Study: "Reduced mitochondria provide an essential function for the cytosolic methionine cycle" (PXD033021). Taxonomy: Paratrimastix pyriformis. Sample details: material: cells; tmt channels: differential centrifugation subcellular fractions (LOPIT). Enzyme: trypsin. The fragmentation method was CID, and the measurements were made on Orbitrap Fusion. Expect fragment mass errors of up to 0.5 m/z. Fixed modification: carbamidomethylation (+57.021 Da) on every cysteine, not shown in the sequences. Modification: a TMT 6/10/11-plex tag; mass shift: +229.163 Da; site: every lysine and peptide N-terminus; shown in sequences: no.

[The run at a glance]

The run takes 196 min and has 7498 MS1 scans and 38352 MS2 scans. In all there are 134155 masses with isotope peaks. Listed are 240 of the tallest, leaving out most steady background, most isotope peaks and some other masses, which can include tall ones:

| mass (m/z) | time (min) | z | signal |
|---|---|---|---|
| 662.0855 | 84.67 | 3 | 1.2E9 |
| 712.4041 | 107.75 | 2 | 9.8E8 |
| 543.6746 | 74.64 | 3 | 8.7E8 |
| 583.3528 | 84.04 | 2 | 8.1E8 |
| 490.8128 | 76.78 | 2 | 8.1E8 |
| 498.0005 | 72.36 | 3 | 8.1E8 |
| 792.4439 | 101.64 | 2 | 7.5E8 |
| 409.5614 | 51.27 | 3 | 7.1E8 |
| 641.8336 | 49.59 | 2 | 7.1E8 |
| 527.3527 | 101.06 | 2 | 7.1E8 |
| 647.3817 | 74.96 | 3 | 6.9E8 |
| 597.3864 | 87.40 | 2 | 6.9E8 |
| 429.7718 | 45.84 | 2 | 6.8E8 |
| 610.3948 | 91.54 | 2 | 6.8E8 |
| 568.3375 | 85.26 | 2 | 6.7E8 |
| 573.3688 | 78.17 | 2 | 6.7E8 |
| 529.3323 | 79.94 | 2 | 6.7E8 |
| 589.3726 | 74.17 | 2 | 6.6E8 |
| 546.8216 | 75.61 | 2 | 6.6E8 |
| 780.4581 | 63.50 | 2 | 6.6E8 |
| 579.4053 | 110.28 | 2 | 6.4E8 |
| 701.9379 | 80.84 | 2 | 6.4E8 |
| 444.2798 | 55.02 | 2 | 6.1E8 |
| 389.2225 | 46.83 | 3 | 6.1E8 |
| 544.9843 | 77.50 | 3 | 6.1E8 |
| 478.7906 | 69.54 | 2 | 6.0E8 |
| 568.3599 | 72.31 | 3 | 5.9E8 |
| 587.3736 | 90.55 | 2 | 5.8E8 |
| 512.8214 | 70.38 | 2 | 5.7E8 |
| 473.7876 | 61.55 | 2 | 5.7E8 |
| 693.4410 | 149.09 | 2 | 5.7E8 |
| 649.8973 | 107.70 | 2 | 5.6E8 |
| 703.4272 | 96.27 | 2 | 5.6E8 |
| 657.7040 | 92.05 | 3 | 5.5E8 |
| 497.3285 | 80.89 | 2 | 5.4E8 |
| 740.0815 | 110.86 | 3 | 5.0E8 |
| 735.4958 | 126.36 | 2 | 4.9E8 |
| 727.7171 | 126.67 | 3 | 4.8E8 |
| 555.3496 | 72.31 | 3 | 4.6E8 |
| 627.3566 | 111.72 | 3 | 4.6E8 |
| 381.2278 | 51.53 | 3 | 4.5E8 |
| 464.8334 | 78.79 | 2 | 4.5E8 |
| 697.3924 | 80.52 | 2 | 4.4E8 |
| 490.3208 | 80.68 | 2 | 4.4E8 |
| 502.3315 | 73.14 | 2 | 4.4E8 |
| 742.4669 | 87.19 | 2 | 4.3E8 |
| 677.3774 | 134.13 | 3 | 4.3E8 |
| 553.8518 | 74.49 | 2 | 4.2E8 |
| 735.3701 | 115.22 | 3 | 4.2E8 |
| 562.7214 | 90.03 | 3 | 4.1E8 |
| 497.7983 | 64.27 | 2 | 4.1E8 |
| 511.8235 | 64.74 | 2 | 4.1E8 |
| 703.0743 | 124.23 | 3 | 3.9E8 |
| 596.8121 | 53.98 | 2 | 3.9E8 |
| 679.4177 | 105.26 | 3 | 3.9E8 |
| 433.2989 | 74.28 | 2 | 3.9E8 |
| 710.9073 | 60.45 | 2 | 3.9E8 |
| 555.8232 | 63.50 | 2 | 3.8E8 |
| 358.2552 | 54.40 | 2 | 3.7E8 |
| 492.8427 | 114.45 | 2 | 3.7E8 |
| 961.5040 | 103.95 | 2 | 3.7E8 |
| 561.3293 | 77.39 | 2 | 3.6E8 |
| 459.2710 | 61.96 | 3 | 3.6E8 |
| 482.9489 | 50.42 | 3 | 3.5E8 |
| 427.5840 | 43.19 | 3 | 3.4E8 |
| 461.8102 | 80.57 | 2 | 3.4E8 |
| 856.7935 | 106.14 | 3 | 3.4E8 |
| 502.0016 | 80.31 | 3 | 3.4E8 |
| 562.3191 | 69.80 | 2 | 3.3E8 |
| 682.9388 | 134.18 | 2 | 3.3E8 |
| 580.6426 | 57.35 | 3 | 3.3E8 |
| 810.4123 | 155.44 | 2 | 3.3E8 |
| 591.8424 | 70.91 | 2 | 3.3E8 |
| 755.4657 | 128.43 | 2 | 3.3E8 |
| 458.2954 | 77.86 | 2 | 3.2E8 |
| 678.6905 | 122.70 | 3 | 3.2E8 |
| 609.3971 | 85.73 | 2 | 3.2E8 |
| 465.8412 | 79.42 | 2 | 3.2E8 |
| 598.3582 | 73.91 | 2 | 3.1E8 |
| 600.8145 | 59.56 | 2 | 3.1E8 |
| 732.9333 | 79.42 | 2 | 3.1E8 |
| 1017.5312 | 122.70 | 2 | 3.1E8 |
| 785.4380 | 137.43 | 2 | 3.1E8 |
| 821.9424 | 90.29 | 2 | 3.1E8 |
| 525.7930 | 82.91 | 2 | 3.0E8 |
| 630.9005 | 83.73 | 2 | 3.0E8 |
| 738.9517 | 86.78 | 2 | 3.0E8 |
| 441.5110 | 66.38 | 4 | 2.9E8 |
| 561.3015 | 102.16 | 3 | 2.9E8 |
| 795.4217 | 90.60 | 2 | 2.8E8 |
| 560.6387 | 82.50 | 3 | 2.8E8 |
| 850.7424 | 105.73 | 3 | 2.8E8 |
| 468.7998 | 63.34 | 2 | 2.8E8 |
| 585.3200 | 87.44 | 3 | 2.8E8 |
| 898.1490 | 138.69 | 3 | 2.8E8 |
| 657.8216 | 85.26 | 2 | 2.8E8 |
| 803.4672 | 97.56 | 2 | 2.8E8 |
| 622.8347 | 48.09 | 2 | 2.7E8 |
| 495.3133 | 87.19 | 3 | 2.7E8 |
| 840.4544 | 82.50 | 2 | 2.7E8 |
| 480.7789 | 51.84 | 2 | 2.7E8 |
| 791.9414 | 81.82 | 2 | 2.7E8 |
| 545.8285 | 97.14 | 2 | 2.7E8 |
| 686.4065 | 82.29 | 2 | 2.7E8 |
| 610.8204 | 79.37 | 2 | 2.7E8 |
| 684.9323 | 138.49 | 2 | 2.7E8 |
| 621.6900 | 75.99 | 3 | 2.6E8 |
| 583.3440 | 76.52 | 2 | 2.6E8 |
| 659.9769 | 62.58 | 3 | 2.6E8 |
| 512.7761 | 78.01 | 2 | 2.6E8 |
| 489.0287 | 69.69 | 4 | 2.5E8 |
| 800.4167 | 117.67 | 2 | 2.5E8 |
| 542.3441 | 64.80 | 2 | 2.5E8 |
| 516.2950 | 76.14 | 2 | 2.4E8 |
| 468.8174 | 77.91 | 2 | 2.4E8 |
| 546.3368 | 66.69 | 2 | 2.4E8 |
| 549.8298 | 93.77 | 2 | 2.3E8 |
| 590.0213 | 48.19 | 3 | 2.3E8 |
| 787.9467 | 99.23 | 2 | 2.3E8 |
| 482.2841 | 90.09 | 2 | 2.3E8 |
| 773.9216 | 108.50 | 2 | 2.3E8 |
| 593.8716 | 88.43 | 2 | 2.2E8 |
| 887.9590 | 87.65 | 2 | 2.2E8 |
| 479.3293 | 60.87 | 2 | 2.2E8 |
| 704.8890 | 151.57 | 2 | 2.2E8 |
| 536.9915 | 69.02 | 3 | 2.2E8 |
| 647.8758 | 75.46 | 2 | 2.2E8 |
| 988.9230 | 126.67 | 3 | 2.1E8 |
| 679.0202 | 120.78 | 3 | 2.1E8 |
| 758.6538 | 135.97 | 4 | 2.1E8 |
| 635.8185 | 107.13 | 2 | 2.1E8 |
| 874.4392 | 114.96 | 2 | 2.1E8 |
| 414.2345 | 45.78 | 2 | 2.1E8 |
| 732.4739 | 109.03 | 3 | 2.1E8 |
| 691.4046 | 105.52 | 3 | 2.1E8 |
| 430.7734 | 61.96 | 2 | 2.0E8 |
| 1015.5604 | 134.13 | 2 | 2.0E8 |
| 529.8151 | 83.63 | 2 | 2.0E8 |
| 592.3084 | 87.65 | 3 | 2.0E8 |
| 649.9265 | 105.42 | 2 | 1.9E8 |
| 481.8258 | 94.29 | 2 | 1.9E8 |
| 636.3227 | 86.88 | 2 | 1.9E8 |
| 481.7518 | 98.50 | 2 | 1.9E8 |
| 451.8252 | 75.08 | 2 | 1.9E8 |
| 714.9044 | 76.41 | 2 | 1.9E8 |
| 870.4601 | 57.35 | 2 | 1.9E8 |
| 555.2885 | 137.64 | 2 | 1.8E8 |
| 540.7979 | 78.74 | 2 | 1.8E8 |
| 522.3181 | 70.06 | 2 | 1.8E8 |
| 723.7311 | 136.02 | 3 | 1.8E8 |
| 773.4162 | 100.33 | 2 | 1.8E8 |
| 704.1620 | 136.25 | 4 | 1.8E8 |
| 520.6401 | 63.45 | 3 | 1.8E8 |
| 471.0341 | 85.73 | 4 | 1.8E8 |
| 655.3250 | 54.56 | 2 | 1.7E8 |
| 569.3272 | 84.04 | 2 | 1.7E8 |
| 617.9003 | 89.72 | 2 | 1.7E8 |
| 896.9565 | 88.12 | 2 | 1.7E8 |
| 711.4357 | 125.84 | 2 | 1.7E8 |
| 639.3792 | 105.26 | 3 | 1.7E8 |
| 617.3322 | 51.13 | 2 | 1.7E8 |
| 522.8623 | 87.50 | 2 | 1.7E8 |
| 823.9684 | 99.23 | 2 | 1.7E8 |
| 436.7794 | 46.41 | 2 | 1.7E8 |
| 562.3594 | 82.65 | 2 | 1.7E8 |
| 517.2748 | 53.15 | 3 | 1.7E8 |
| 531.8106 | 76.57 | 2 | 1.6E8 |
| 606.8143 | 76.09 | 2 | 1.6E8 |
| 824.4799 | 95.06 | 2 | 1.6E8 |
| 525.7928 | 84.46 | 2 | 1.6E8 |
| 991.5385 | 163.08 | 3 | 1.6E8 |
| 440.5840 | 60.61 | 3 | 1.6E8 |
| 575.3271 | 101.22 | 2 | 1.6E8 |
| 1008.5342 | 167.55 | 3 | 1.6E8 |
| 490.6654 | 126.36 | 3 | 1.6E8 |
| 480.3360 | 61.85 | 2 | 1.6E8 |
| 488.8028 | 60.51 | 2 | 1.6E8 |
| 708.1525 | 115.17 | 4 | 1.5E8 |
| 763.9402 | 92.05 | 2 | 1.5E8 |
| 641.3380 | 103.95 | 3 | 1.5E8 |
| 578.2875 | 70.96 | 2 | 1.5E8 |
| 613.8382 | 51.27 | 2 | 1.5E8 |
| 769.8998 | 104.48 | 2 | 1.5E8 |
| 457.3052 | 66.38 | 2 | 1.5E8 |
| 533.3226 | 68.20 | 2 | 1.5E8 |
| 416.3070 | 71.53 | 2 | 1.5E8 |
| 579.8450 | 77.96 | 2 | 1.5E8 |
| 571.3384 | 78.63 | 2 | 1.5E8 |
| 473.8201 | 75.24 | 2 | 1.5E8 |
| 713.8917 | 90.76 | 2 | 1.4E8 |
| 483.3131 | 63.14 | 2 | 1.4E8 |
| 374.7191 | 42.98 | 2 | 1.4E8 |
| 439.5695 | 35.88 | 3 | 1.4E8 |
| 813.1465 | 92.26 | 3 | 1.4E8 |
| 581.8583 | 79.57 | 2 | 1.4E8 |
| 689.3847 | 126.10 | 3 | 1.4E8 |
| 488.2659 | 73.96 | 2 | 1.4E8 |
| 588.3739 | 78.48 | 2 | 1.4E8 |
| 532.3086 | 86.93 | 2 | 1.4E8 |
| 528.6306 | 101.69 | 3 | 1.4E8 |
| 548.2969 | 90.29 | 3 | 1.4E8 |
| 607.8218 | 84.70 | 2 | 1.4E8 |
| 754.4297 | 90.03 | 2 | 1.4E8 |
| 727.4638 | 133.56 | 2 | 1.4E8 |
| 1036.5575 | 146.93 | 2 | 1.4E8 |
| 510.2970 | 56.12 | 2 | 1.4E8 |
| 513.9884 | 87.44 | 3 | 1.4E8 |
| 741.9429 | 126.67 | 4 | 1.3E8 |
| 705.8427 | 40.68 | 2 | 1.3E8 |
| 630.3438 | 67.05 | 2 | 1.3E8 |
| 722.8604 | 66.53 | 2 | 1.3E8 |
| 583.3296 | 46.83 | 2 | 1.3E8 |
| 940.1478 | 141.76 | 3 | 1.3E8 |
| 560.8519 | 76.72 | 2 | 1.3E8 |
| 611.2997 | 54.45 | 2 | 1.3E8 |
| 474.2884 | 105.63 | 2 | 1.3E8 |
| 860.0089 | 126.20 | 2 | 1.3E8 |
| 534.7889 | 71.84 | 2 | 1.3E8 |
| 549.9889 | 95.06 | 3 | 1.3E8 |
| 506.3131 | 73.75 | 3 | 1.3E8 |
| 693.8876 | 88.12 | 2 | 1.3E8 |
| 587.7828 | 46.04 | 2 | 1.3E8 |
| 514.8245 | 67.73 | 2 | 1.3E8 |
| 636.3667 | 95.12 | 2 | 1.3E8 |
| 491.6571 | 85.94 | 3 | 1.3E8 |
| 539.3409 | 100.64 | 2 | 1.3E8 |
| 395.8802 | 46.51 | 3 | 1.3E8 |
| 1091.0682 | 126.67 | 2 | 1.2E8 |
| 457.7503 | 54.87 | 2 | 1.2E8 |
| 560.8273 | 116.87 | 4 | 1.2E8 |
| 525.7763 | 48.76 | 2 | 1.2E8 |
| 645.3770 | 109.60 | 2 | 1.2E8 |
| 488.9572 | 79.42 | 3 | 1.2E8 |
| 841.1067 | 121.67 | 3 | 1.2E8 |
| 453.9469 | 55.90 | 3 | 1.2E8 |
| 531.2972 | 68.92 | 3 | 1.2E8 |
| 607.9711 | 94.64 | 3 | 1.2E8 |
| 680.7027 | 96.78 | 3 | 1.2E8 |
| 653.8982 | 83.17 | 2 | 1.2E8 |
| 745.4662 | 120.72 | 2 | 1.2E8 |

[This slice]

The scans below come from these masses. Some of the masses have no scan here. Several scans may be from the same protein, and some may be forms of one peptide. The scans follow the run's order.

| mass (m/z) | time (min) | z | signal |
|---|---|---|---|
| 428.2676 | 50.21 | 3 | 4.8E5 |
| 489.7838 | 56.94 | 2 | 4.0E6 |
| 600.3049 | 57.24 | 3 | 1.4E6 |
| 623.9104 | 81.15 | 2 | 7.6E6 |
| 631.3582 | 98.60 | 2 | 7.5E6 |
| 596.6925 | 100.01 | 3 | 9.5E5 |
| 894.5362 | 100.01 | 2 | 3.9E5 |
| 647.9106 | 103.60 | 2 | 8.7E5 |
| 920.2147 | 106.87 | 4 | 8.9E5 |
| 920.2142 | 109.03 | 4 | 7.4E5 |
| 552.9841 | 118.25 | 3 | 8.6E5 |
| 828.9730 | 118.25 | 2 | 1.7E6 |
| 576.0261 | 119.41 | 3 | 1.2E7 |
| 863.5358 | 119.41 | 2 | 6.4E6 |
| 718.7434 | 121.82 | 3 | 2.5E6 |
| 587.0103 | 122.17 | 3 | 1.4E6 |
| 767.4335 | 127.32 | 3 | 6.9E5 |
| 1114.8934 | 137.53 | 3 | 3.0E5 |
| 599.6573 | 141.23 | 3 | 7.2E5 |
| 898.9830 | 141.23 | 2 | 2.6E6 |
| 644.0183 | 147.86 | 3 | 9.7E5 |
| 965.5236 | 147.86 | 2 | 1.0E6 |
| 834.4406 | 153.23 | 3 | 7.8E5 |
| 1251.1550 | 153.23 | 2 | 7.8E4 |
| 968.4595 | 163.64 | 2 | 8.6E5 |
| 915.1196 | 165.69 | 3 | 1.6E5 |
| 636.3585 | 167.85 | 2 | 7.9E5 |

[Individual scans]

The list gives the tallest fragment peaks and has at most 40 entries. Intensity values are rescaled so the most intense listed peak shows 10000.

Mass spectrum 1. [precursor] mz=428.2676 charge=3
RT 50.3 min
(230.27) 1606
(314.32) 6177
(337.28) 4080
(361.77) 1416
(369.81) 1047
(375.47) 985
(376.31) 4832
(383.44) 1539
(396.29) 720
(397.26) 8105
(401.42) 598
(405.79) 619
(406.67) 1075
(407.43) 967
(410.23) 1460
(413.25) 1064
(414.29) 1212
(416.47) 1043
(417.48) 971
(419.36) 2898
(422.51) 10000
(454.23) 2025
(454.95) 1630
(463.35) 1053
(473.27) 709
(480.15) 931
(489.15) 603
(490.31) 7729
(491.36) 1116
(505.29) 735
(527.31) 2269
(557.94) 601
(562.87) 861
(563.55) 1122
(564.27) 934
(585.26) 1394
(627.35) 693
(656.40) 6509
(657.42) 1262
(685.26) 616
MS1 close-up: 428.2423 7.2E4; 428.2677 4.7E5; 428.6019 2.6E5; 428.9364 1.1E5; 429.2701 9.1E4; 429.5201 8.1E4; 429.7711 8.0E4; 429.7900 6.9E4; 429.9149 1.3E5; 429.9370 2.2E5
Candidate: ALIEHNK, almost certain
Protein: Intraflagellar transport protein 56 (PAPYR_3056, A0ABQ8URU3)
Fragment annotation:
314.32: y3++
369.81: y4-H2O++
376.31: y1+
396.29: b2-H2O+
397.26: b5++
414.29: b2+
422.51: precursor-H2O+++
454.23: b6++
473.27: y2-NH3+
490.31: y2+
491.36: y2+ isotope
527.31: b3+
627.35: y3+
656.40: b4+
657.42: b4+ isotope

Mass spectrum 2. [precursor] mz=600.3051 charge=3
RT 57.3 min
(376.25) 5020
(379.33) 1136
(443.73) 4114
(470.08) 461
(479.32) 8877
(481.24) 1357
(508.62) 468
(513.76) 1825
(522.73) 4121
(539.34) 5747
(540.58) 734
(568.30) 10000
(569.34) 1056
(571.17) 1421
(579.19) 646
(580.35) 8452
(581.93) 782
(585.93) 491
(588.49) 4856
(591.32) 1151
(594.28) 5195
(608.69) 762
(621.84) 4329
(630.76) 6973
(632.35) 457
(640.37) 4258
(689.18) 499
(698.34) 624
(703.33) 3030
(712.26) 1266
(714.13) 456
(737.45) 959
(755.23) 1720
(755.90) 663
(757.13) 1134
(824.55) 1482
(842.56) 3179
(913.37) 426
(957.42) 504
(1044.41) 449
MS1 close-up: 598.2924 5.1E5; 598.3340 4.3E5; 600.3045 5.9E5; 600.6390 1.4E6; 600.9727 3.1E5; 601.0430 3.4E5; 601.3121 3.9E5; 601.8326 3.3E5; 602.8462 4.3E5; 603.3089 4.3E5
Candidate: NHFEEASDTYK, almost certain
Protein: Intraflagellar transport protein 56 (PAPYR_3056, A0ABQ8URU3)
Fragment annotation:
376.25: y1+
379.33: b4++
443.73: b5++
479.32: b6++
481.24: b2+
513.76: b7-H2O++
522.73: b7++
539.34: y2+
571.17: b8-H2O++
580.35: b8++
594.28: precursor-H2O+++
621.84: b9-H2O++
630.76: b9++
640.37: y3+
703.33: b10-H2O++
712.26: b10++
737.45: y4-H2O+
755.23: y4+
842.56: y5+
913.37: y6+
957.42: b6+
1044.41: b7+

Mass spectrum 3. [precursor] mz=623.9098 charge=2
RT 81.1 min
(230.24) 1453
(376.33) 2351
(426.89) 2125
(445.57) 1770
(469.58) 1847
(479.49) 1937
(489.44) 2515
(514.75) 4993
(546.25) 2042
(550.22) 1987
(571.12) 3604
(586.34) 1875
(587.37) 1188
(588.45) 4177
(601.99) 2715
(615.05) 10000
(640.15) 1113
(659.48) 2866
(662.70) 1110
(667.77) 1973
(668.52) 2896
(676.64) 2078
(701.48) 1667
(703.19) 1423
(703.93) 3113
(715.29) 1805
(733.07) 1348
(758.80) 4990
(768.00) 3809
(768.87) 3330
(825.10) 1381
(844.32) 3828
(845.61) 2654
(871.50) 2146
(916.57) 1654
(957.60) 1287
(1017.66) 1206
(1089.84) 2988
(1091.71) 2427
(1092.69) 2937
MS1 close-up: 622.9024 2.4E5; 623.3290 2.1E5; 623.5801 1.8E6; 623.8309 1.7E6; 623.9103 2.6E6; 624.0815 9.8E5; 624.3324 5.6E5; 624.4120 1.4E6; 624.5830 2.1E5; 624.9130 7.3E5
Candidate: TTNLVLK, highly likely
Protein: RNA polymerase-associated protein RTF1 (PAPYR_7696, A0ABQ8UCF9)
Fragment annotation:
376.33: y1+
489.44: y2+
546.25: b3+
588.45: y3+
615.05: precursor-H2O++
659.48: b4+
701.48: y4+
871.50: b6+
916.57: y6+

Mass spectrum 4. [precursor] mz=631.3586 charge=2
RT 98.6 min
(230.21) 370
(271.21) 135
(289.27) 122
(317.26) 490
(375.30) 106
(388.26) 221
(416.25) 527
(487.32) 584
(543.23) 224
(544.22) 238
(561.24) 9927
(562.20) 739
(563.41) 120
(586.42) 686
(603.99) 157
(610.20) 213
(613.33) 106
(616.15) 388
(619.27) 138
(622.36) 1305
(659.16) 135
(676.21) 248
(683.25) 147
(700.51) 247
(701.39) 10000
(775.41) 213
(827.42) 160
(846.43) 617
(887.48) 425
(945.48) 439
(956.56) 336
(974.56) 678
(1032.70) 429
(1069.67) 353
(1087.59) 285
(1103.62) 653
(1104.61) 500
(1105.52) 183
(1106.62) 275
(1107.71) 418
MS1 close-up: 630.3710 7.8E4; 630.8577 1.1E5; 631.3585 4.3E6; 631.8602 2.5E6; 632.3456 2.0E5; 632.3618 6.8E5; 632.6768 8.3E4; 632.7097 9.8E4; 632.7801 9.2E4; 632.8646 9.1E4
Candidate: SVAVDWSIR, almost certain
Protein: MFS transporter (PAPYR_7197, A0ABQ8UI42)
Fragment annotation:
271.21: y2-NH3+
317.26: b1+
375.30: y3+
416.25: b2+
487.32: b3+
543.23: y4-H2O+
544.22: y4-NH3+
561.24: y4+
562.20: y4+ isotope
586.42: b4+
622.36: precursor-H2O++
676.21: y5+
701.39: b5+
775.41: y6+
846.43: y7+
887.48: b6+
945.48: y8+
956.56: b7-H2O+
974.56: b7+
1069.67: b8-H2O+
1087.59: b8+

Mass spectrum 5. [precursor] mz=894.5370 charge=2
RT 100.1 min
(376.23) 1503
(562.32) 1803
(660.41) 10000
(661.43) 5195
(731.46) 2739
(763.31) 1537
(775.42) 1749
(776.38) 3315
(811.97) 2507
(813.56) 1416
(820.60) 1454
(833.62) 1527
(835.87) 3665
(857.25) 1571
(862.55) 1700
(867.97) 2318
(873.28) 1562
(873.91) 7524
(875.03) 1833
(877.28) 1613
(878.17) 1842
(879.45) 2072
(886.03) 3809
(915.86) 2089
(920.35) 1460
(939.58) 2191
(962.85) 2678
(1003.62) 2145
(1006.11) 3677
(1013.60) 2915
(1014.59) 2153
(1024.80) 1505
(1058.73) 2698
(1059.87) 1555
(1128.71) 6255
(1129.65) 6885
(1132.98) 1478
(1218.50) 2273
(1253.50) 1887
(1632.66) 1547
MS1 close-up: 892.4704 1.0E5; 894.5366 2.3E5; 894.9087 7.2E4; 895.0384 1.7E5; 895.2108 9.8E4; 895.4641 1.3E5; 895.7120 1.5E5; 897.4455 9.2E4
Candidate: ATGTAVGLLDGVQK, highly likely
Protein: MFS transporter (PAPYR_7197, A0ABQ8UI42)
Fragment annotation:
376.23: y1+
660.41: y4+
661.43: y4+ isotope
775.42: y5+
1013.60: b9+
1014.59: b9+ isotope
1058.73: y8+
1059.87: y8+ isotope
1128.71: b10+

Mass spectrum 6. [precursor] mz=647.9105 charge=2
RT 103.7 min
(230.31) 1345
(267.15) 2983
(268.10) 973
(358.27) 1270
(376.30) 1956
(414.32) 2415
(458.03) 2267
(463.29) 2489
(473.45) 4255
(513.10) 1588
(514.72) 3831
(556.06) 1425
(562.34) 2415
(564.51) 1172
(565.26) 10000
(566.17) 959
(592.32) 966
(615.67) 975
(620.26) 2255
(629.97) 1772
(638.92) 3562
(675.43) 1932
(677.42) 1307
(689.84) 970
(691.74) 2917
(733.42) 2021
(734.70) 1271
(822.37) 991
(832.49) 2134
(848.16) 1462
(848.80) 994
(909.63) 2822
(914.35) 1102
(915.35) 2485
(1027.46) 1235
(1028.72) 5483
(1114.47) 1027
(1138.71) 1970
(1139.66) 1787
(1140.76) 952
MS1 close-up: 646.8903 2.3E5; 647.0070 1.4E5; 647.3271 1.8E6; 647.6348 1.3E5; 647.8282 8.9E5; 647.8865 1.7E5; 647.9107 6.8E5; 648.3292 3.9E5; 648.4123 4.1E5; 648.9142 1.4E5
Candidate: GVSFLVSK, almost certain
Protein: Uncharacterized protein (PAPYR_10539, A0ABQ8U5Q3)
Fragment annotation:
358.27: a2+ or y1-H2O+
376.30: y1+
463.29: y2+
473.45: b3+
562.34: y3+
592.32: a4+
620.26: b4+
638.92: precursor-H2O++
675.43: y4+
733.42: b5+
822.37: y5+
832.49: b6+
909.63: y6+

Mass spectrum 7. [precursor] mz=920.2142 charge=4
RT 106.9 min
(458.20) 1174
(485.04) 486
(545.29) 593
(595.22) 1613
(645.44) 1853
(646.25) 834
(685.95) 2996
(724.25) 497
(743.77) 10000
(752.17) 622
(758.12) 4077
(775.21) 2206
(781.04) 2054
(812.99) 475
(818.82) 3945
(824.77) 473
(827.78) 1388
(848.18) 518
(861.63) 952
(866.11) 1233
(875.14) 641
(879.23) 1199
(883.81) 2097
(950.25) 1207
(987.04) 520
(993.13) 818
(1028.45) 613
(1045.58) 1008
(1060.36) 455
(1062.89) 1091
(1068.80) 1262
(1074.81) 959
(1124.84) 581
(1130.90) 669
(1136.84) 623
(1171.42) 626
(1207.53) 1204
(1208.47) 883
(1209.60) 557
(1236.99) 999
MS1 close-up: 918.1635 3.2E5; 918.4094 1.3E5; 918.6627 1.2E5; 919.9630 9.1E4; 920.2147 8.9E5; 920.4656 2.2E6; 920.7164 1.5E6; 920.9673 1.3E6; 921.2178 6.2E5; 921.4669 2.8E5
Candidate: KAPAAAGYTPVPASENADTSIN[Deamidated]NFQGTSPAAAE, less likely / KAPAAAGYTPVPASENADTSINN[Deamidated]FQGTSPAAAE, less likely / KAPAAAGYTPVPASEN[Deamidated]ADTSINNFQGTSPAAAE, less likely / KAPAAAGYTPVPASENADTSINNFQ[Deamidated]GTSPAAAE, less likely
The peaks do not settle the modification site.
Protein: MFS transporter (PAPYR_7197, A0ABQ8UI42)
Fragment annotation, taking the likeliest candidate:
458.20: y5+
485.04: b6++
545.29: y6+
645.44: b9++
743.77: b11++
827.78: b13++
1207.53: y12+
1208.47: y12+ isotope

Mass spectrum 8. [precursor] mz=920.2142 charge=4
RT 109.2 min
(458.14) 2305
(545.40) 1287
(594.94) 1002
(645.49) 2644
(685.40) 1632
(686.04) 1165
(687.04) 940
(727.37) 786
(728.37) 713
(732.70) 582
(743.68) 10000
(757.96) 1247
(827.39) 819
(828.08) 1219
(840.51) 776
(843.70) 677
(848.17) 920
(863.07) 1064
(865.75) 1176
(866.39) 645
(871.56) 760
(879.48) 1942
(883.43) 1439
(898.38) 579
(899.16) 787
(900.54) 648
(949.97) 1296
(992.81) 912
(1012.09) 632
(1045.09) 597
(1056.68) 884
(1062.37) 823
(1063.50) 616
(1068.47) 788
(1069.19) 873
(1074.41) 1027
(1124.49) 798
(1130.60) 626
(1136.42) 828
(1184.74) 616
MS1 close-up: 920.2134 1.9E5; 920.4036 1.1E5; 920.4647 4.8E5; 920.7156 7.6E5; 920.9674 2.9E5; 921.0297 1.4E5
Candidate: KAPAAAGYTPVPASEN[Deamidated]ADTSINNFQGTSPAAAE, less likely / KAPAAAGYTPVPASENADTSIN[Deamidated]NFQGTSPAAAE, less likely / KAPAAAGYTPVPASENADTSINN[Deamidated]FQGTSPAAAE, less likely / KAPAAAGYTPVPASENADTSINNFQ[Deamidated]GTSPAAAE, less likely
The peaks do not settle the modification site.
Protein: MFS transporter (PAPYR_7197, A0ABQ8UI42), if the peptide is right
Fragment annotation, taking the likeliest candidate:
458.14: y5+
545.40: y6+
594.94: b8++
645.49: b9++
743.68: b11++
827.39: b13++
879.48: b5-H2O+
1074.41: y11-H2O+
1136.42: b19++

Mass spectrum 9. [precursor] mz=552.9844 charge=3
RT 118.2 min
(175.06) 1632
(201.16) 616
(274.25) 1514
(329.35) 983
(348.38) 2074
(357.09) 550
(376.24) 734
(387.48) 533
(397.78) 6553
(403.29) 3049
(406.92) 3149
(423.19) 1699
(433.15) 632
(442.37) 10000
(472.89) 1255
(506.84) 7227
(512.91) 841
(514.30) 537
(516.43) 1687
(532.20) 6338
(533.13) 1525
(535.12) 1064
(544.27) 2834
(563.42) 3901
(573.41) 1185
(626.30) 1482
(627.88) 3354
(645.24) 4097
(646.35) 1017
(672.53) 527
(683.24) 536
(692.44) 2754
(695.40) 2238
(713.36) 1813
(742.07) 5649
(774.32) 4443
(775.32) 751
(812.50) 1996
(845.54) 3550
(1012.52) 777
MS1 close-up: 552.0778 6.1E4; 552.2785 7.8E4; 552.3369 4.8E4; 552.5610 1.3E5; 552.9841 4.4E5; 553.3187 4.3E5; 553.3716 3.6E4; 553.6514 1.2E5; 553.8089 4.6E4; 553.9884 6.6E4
Candidate: VPSISVAEIEEVR, almost certain
Protein: RNA polymerase-associated protein RTF1 (PAPYR_7696, A0ABQ8UCF9)
Fragment annotation:
175.06: y1+
274.25: y2+
357.09: b5++
387.48: y6++
397.78: b6-H2O++
403.29: y3+
406.92: b6++
423.19: y7++
433.15: b7-H2O++
442.37: b7++
472.89: y8++
506.84: b8++
514.30: y4-H2O+
516.43: y9++
532.20: y4+
533.13: y4+ isotope
563.42: b9++
626.30: b4+
627.88: b10++
645.24: y5+
646.35: y5+ isotope
683.24: b11-H2O++
692.44: b11++
695.40: b5-H2O+
713.36: b5+
742.07: b12++
774.32: y6+
775.32: y6+ isotope
812.50: b6+
845.54: y7+
1012.52: b8+

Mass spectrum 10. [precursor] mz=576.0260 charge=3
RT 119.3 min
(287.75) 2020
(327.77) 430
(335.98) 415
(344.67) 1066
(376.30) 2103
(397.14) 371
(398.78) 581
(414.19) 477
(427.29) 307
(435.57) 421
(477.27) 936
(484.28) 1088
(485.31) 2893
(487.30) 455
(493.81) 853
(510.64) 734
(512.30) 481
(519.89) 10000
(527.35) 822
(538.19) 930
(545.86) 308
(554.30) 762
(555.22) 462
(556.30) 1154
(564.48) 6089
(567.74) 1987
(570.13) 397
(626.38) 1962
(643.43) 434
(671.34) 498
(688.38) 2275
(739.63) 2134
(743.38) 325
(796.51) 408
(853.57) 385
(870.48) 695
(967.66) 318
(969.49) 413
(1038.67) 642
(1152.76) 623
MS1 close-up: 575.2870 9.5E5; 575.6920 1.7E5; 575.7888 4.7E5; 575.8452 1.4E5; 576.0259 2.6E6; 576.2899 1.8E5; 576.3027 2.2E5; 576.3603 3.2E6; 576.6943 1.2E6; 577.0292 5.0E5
Candidate: LLAVLGGNANPTK, almost certain
Protein: Large subunit ribosomal protein LP2 (PAPYR_6855, A0ABQ8UFR8)
Fragment annotation:
287.75: y3++
344.67: y4++
376.30: y1+
398.78: b6++
427.29: b7++
477.27: y2+
484.28: b8++
485.31: y8-H2O++
519.89: b9++
527.35: b3+
556.30: y3-H2O+
567.74: b10-H2O++
570.13: precursor-H2O+++
626.38: b4+
671.34: y4-NH3+
688.38: y4+
739.63: b5+
796.51: b6+
853.57: b7+
967.66: b8+
969.49: y8-H2O+
1038.67: b9+
1152.76: b10+

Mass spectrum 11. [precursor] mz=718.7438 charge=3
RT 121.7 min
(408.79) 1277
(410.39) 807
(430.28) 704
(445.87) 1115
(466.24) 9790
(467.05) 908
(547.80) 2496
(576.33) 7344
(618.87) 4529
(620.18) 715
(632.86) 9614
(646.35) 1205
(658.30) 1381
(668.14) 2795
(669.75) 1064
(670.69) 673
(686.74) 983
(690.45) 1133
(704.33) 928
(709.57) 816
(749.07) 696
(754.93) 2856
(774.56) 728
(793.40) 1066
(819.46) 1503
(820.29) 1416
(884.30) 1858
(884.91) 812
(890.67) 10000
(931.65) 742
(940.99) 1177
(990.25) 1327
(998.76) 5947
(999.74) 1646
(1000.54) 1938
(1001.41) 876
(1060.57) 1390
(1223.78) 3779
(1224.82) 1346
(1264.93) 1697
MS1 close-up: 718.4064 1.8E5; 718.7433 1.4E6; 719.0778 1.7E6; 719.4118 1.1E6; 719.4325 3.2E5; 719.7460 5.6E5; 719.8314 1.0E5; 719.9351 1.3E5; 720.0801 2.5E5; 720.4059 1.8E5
Candidate: KTQDYGLPFMQLVR, almost certain
Protein: MFS transporter (PAPYR_7197, A0ABQ8UI42)
Fragment annotation:
408.79: b3++
445.87: y7++
466.24: b4++
576.33: b6++
632.86: b7++
646.35: y5+
669.75: y11++
754.93: b9++
793.40: y6+
884.91: b11++
890.67: y7+
931.65: b4+
940.99: b12++
1060.57: y9+
1223.78: y10+
1224.82: y10+ isotope
1264.93: b7+

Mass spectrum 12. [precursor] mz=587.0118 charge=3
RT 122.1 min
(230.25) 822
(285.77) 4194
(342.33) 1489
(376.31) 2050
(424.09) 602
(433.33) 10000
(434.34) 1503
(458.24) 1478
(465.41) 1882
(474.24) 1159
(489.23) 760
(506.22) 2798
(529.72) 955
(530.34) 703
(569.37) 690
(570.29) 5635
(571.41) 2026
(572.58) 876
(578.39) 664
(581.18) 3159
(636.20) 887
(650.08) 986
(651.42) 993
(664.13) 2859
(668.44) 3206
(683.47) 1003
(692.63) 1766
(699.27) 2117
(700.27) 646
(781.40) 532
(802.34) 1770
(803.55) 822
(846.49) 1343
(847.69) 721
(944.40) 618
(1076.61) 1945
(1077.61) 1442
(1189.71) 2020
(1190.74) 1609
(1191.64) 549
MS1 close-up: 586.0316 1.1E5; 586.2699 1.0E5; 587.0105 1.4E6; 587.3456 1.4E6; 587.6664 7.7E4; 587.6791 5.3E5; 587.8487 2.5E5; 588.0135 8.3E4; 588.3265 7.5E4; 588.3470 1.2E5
Candidate: LDQLFTELHGK, almost certain
Protein: Large subunit ribosomal protein LP2 (PAPYR_6855, A0ABQ8UFR8)
Fragment annotation:
285.77: y3++
342.33: y4++
376.31: y1+
424.09: b5++
433.33: y2+
434.34: y2+ isotope
458.24: b2+
465.41: b6-H2O++
474.24: b6++
529.72: b7-H2O++
569.37: b3-NH3+
570.29: y3+
571.41: y3+ isotope
578.39: y8-H2O++
581.18: precursor-H2O+++
651.42: y9++
664.13: b9++
683.47: y4+
692.63: b10++
846.49: b5+
847.69: b5+ isotope
1076.61: b7+
1077.61: b7+ isotope
1189.71: b8+
1190.74: b8+ isotope

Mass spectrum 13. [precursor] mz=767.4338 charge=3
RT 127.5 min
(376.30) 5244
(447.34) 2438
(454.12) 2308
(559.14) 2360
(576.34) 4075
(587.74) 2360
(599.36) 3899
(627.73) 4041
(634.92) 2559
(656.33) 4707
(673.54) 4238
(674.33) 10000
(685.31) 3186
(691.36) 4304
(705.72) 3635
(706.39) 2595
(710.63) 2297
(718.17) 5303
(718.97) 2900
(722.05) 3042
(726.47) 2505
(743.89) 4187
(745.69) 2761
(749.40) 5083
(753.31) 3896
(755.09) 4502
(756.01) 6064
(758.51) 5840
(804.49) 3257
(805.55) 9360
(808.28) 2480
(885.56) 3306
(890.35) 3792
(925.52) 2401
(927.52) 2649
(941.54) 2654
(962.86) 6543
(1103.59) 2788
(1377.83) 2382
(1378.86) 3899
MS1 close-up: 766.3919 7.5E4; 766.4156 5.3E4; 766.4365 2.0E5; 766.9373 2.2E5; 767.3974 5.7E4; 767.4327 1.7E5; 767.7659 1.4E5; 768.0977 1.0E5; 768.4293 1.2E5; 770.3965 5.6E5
Candidate: ENVISILQAGGVQADQ[Deamidated]AK, almost certain
Protein: Large subunit ribosomal protein LP2 (PAPYR_6855, A0ABQ8UFR8)
Fragment annotation:
376.30: y1+
447.34: y2+
576.34: y3+
587.74: y10++
599.36: b9++
627.73: b10++
656.33: b11++
685.31: b4+
691.36: y4+
705.72: b12++
805.55: b14++
808.28: y14++
885.56: b6+
890.35: y6+
927.52: b16++
962.86: b17++
1103.59: y9+

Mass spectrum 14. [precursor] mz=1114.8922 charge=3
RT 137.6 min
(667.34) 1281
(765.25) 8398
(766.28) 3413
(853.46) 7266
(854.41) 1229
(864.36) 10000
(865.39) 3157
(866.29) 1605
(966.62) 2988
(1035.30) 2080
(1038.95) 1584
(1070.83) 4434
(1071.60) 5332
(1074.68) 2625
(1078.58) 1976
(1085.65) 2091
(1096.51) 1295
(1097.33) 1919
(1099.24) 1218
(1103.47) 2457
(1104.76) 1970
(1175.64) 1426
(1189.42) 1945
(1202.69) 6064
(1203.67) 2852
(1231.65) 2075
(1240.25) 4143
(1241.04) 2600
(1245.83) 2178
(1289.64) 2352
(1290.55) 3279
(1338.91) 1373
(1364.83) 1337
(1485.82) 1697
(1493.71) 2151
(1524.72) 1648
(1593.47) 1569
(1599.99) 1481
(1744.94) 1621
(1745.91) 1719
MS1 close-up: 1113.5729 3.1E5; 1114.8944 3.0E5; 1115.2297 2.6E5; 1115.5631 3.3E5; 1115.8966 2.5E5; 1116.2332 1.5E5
Candidate: QYEDVPIQPWLGYCNFHLGEYQK, almost certain
Protein: Intraflagellar transport protein 56 (PAPYR_3056, A0ABQ8URU3)
Fragment annotation:
667.34: y3+
765.25: b4+
766.28: b4+ isotope
853.46: y5+
854.41: y5+ isotope
864.36: b5+
865.39: b5+ isotope
966.62: y6+
1070.83: y15++
1074.68: b7+
1085.65: y7-H2O+
1103.47: y7+
1189.42: b17++
1202.69: b8+
1203.67: b8+ isotope
1240.25: y18++
1245.83: b18++
1289.64: y19++
1364.83: y9+
1485.82: b10+
1493.71: y22++
1524.72: y10+
1744.94: y12+
1745.91: y12+ isotope

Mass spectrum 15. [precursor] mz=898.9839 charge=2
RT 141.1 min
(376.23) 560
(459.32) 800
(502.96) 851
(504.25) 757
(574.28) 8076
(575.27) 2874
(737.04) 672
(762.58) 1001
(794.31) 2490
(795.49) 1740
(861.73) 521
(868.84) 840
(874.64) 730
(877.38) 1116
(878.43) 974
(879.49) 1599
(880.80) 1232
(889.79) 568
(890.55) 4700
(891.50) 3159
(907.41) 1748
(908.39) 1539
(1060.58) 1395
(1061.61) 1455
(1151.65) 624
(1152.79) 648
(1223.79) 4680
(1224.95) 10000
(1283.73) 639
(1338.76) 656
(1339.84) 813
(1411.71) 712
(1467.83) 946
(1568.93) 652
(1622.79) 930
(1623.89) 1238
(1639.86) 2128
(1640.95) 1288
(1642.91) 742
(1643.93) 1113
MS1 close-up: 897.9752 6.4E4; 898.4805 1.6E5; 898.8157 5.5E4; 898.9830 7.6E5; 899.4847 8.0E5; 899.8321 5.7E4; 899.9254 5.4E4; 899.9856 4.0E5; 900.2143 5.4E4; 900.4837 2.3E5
Compared with scan 11, the neutral mass is about 357.26 Da lighter. Shared peaks include scan 11's y9+ and y10+. Moved by the same mass: scan 11's b4+ to 574.28 (b3+ here), b7+ to 907.41 (b6+ here).
Candidate: TQDYGLPFMQLVR, almost certain
Protein: MFS transporter (PAPYR_7197, A0ABQ8UI42)
Fragment annotation:
459.32: b2+
574.28: b3+
575.27: b3+ isotope
794.31: b5+
879.49: a6+
907.41: b6+
1060.58: y9+
1151.65: b8+
1223.79: y10+
1338.76: y11+
1622.79: b12+

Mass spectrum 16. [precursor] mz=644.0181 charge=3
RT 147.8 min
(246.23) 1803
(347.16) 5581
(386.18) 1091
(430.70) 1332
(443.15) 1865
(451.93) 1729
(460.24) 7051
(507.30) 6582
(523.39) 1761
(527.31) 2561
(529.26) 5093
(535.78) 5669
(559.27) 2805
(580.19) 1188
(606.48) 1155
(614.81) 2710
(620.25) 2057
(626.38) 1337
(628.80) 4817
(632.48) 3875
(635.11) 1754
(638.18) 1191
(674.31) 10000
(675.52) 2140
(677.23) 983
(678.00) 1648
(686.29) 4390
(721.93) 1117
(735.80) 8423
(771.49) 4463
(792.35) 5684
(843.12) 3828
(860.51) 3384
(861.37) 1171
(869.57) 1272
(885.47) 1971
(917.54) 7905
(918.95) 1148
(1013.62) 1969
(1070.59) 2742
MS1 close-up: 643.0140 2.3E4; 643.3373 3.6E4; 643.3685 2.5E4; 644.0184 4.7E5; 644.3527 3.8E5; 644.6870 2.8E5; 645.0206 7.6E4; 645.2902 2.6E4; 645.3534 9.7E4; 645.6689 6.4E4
Candidate: WILENQGWDVLTAR, almost certain
Protein: Intraflagellar transport protein 56 (PAPYR_3056, A0ABQ8URU3)
Fragment annotation:
246.23: y2+
347.16: y3+
430.70: y7++
443.15: y4-NH3+ or b5++
460.24: y4+
523.39: y9++
529.26: b2+
535.78: b7++
559.27: y5+
580.19: y10++
628.80: b8++
638.18: precursor-H2O+++
674.31: y6+
686.29: b9++
735.80: b10++
771.49: b4+
792.35: b11++
843.12: b12++
860.51: y7+
861.37: y7+ isotope
869.57: b13-H2O++
885.47: b5+
917.54: y8+
1013.62: b6+
1070.59: b7+

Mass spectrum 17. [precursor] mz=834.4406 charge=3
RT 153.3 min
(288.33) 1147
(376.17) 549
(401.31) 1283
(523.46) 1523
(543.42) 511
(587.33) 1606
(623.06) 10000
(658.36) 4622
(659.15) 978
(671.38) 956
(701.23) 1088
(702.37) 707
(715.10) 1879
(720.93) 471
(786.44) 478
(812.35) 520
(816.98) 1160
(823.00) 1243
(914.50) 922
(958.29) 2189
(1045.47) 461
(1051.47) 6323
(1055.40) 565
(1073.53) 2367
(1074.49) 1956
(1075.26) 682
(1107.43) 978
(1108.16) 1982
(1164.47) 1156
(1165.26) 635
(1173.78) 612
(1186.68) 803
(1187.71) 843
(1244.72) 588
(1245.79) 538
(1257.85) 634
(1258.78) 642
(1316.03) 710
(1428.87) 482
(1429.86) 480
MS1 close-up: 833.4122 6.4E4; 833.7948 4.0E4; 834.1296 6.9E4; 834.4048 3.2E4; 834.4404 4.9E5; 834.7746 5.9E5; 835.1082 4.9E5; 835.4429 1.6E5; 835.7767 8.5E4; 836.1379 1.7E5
Candidate: SLLQDQMQAAIDEQNWILR, almost certain
Protein: RNA polymerase-associated protein RTF1 (PAPYR_7696, A0ABQ8UCF9)
Fragment annotation:
288.33: y2+
401.31: y3+
523.46: b7++
543.42: b3+
587.33: y4+
623.06: b9++
658.36: b10++
671.38: b4+
701.23: y5+
715.10: b11++
786.44: b5+
812.35: y6-NH3+
914.50: b6+
958.29: b15++ or y7+
1045.47: b7+
1051.47: b16++
1055.40: y8-H2O+
1073.53: y8+
1074.49: y8+ isotope
1107.43: b17++
1164.47: b18++
1173.78: b8+
1186.68: y9+
1244.72: b9+
1245.79: b9+ isotope
1257.85: y10+
1428.87: b11+
1429.86: b11+ isotope

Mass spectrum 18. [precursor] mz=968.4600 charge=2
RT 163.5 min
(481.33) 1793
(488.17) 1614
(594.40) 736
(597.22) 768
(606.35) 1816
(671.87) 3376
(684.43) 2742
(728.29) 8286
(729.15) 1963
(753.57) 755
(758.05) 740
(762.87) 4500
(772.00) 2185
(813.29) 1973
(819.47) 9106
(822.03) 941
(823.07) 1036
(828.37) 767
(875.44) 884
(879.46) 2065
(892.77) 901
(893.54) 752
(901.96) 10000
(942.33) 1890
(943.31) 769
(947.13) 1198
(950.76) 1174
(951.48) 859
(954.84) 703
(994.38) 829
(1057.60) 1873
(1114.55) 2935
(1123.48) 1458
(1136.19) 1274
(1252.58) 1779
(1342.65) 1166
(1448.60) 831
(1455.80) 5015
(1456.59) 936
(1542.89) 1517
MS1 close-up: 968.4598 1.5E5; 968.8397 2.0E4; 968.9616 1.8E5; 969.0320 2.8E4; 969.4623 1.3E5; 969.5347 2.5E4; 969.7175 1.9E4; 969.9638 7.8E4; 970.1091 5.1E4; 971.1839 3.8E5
Candidate: EEPVEEDGPMLSLFD, almost certain
Protein: Large subunit ribosomal protein LP2 (PAPYR_6855, A0ABQ8UFR8)
Fragment annotation:
481.33: y4+
488.17: b2+
594.40: y5+
684.43: b4+
813.29: b5+
879.46: y8+
942.33: b6+
943.31: b6+ isotope
994.38: y9+
1057.60: b7+
1114.55: b8+
1123.48: y10+
1252.58: y11+
1342.65: b10+
1448.60: y13+
1455.80: b11+
1542.89: b12+

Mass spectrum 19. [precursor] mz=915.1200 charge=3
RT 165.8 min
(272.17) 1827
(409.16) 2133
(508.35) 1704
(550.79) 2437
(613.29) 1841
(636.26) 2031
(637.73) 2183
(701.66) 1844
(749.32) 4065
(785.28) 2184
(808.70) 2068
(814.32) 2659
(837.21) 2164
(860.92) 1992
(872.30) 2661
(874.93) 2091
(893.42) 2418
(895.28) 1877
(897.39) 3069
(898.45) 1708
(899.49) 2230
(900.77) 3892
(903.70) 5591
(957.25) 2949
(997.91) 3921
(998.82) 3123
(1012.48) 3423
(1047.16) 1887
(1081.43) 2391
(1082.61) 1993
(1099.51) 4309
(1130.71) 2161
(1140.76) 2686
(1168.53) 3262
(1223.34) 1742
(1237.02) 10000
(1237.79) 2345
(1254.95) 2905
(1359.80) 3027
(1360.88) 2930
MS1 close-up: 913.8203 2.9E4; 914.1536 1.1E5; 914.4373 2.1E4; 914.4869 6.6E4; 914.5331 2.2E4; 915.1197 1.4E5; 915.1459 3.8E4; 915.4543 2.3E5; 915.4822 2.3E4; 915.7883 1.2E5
Candidate: LDYYDLSMEMLNNYLQVHPR, almost certain
Protein: Intraflagellar transport protein 56 (PAPYR_3056, A0ABQ8URU3)
Fragment annotation:
272.17: y2+
409.16: y3+
508.35: y4+
636.26: y5+
749.32: y6+
899.49: b5+
997.91: b14++
1012.48: b6+
1081.43: b7-H2O+
1082.61: b7-H2O+ isotope
1099.51: b7+
1140.76: y9+
1168.53: b17++
1237.02: b18++
1359.80: b9+
1360.88: b9+ isotope

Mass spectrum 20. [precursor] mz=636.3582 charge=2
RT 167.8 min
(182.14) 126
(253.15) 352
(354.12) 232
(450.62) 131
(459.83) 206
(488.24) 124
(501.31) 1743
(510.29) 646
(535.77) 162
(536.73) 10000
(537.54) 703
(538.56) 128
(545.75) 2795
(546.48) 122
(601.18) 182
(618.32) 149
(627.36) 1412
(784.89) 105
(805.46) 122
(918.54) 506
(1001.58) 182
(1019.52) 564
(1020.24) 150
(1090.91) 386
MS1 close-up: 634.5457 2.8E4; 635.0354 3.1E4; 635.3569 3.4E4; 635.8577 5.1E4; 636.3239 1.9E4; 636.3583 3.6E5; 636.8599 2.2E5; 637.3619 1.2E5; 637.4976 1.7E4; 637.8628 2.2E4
Candidate: LLFDSLTAY, almost certain
Protein: Uncharacterized protein (PAPYR_10539, A0ABQ8U5Q3)
Fragment annotation:
182.14: y1+
253.15: y2+
354.12: y3+
627.36: precursor-H2O++
805.46: b5+
918.54: b6+
1001.58: b7-H2O+
1019.52: b7+

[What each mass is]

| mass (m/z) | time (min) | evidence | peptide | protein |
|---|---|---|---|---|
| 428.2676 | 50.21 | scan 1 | ALIEHNK | Intraflagellar transport protein 56 (A0ABQ8URU3) |
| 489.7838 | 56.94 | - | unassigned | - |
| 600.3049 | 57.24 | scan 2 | NHFEEASDTYK | Intraflagellar transport protein 56 (A0ABQ8URU3) |
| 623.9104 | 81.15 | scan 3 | TTNLVLK | RNA polymerase-associated protein RTF1 (A0ABQ8UCF9) |
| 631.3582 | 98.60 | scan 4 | SVAVDWSIR | MFS transporter (A0ABQ8UI42) |
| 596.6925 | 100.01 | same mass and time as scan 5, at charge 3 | ATGTAVGLLDGVQK | MFS transporter (A0ABQ8UI42) |
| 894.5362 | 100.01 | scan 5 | ATGTAVGLLDGVQK | MFS transporter (A0ABQ8UI42) |
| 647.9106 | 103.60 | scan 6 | GVSFLVSK | Uncharacterized protein (A0ABQ8U5Q3) |
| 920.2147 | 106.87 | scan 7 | KAPAAAGYTPVPASENADTSIN[Deamidated]NFQGTSPAAAE (site uncertain) | MFS transporter (A0ABQ8UI42) |
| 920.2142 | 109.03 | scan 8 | KAPAAAGYTPVPASEN[Deamidated]ADTSINNFQGTSPAAAE (only a guess) | MFS transporter (A0ABQ8UI42), if the peptide is right |
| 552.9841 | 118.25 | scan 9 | VPSISVAEIEEVR | RNA polymerase-associated protein RTF1 (A0ABQ8UCF9) |
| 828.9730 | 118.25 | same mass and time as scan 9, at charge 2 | VPSISVAEIEEVR | RNA polymerase-associated protein RTF1 (A0ABQ8UCF9) |
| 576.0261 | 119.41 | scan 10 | LLAVLGGNANPTK | Large subunit ribosomal protein LP2 (A0ABQ8UFR8) |
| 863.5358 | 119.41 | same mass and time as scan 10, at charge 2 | LLAVLGGNANPTK | Large subunit ribosomal protein LP2 (A0ABQ8UFR8) |
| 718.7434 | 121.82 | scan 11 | KTQDYGLPFMQLVR | MFS transporter (A0ABQ8UI42) |
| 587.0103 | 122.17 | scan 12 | LDQLFTELHGK | Large subunit ribosomal protein LP2 (A0ABQ8UFR8) |
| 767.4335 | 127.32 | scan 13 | ENVISILQAGGVQADQ[Deamidated]AK | Large subunit ribosomal protein LP2 (A0ABQ8UFR8) |
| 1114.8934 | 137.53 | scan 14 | QYEDVPIQPWLGYCNFHLGEYQK | Intraflagellar transport protein 56 (A0ABQ8URU3) |
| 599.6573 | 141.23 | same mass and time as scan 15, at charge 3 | TQDYGLPFMQLVR | MFS transporter (A0ABQ8UI42) |
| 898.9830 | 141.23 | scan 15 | TQDYGLPFMQLVR | MFS transporter (A0ABQ8UI42) |
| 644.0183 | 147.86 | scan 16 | WILENQGWDVLTAR | Intraflagellar transport protein 56 (A0ABQ8URU3) |
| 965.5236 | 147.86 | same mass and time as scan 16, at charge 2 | WILENQGWDVLTAR | Intraflagellar transport protein 56 (A0ABQ8URU3) |
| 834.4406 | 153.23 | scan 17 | SLLQDQMQAAIDEQNWILR | RNA polymerase-associated protein RTF1 (A0ABQ8UCF9) |
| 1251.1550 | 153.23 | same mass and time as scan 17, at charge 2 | SLLQDQMQAAIDEQNWILR | RNA polymerase-associated protein RTF1 (A0ABQ8UCF9) |
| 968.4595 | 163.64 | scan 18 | EEPVEEDGPMLSLFD | Large subunit ribosomal protein LP2 (A0ABQ8UFR8) |
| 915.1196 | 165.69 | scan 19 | LDYYDLSMEMLNNYLQVHPR | Intraflagellar transport protein 56 (A0ABQ8URU3) |
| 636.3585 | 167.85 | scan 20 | LLFDSLTAY | Uncharacterized protein (A0ABQ8U5Q3) |

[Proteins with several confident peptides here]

- Scans 1, 2, 14, 16 and 19: 5 peptides of Intraflagellar transport protein 56 (PAPYR_3056, A0ABQ8URU3). These scans cover residues 56-78, 173-183, 206-225, 266-272 and 562-575 of its 581 residues.
- Scans 3, 9 and 17: 3 peptides of RNA polymerase-associated protein RTF1 (PAPYR_7696, A0ABQ8UCF9). These scans cover residues 111-123, 178-184 and 270-288 of its 594 residues.
- Scans 4, 5, 7, 11 and 15: 5 peptides of MFS transporter (PAPYR_7197, A0ABQ8UI42). These scans cover residues 24-32, 300-313, 448-461 and 515-547 of its 547 residues. Scan 8 may belong here too.
- Scans 6 and 20: 2 peptides of Uncharacterized protein (PAPYR_10539, A0ABQ8U5Q3). These scans cover residues 36-43 and 189-197 of its 394 residues.
- Scans 10, 12, 13 and 18: 4 peptides of Large subunit ribosomal protein LP2 (PAPYR_6855, A0ABQ8UFR8). These scans cover residues 81-122 and 171-185 of its 185 residues.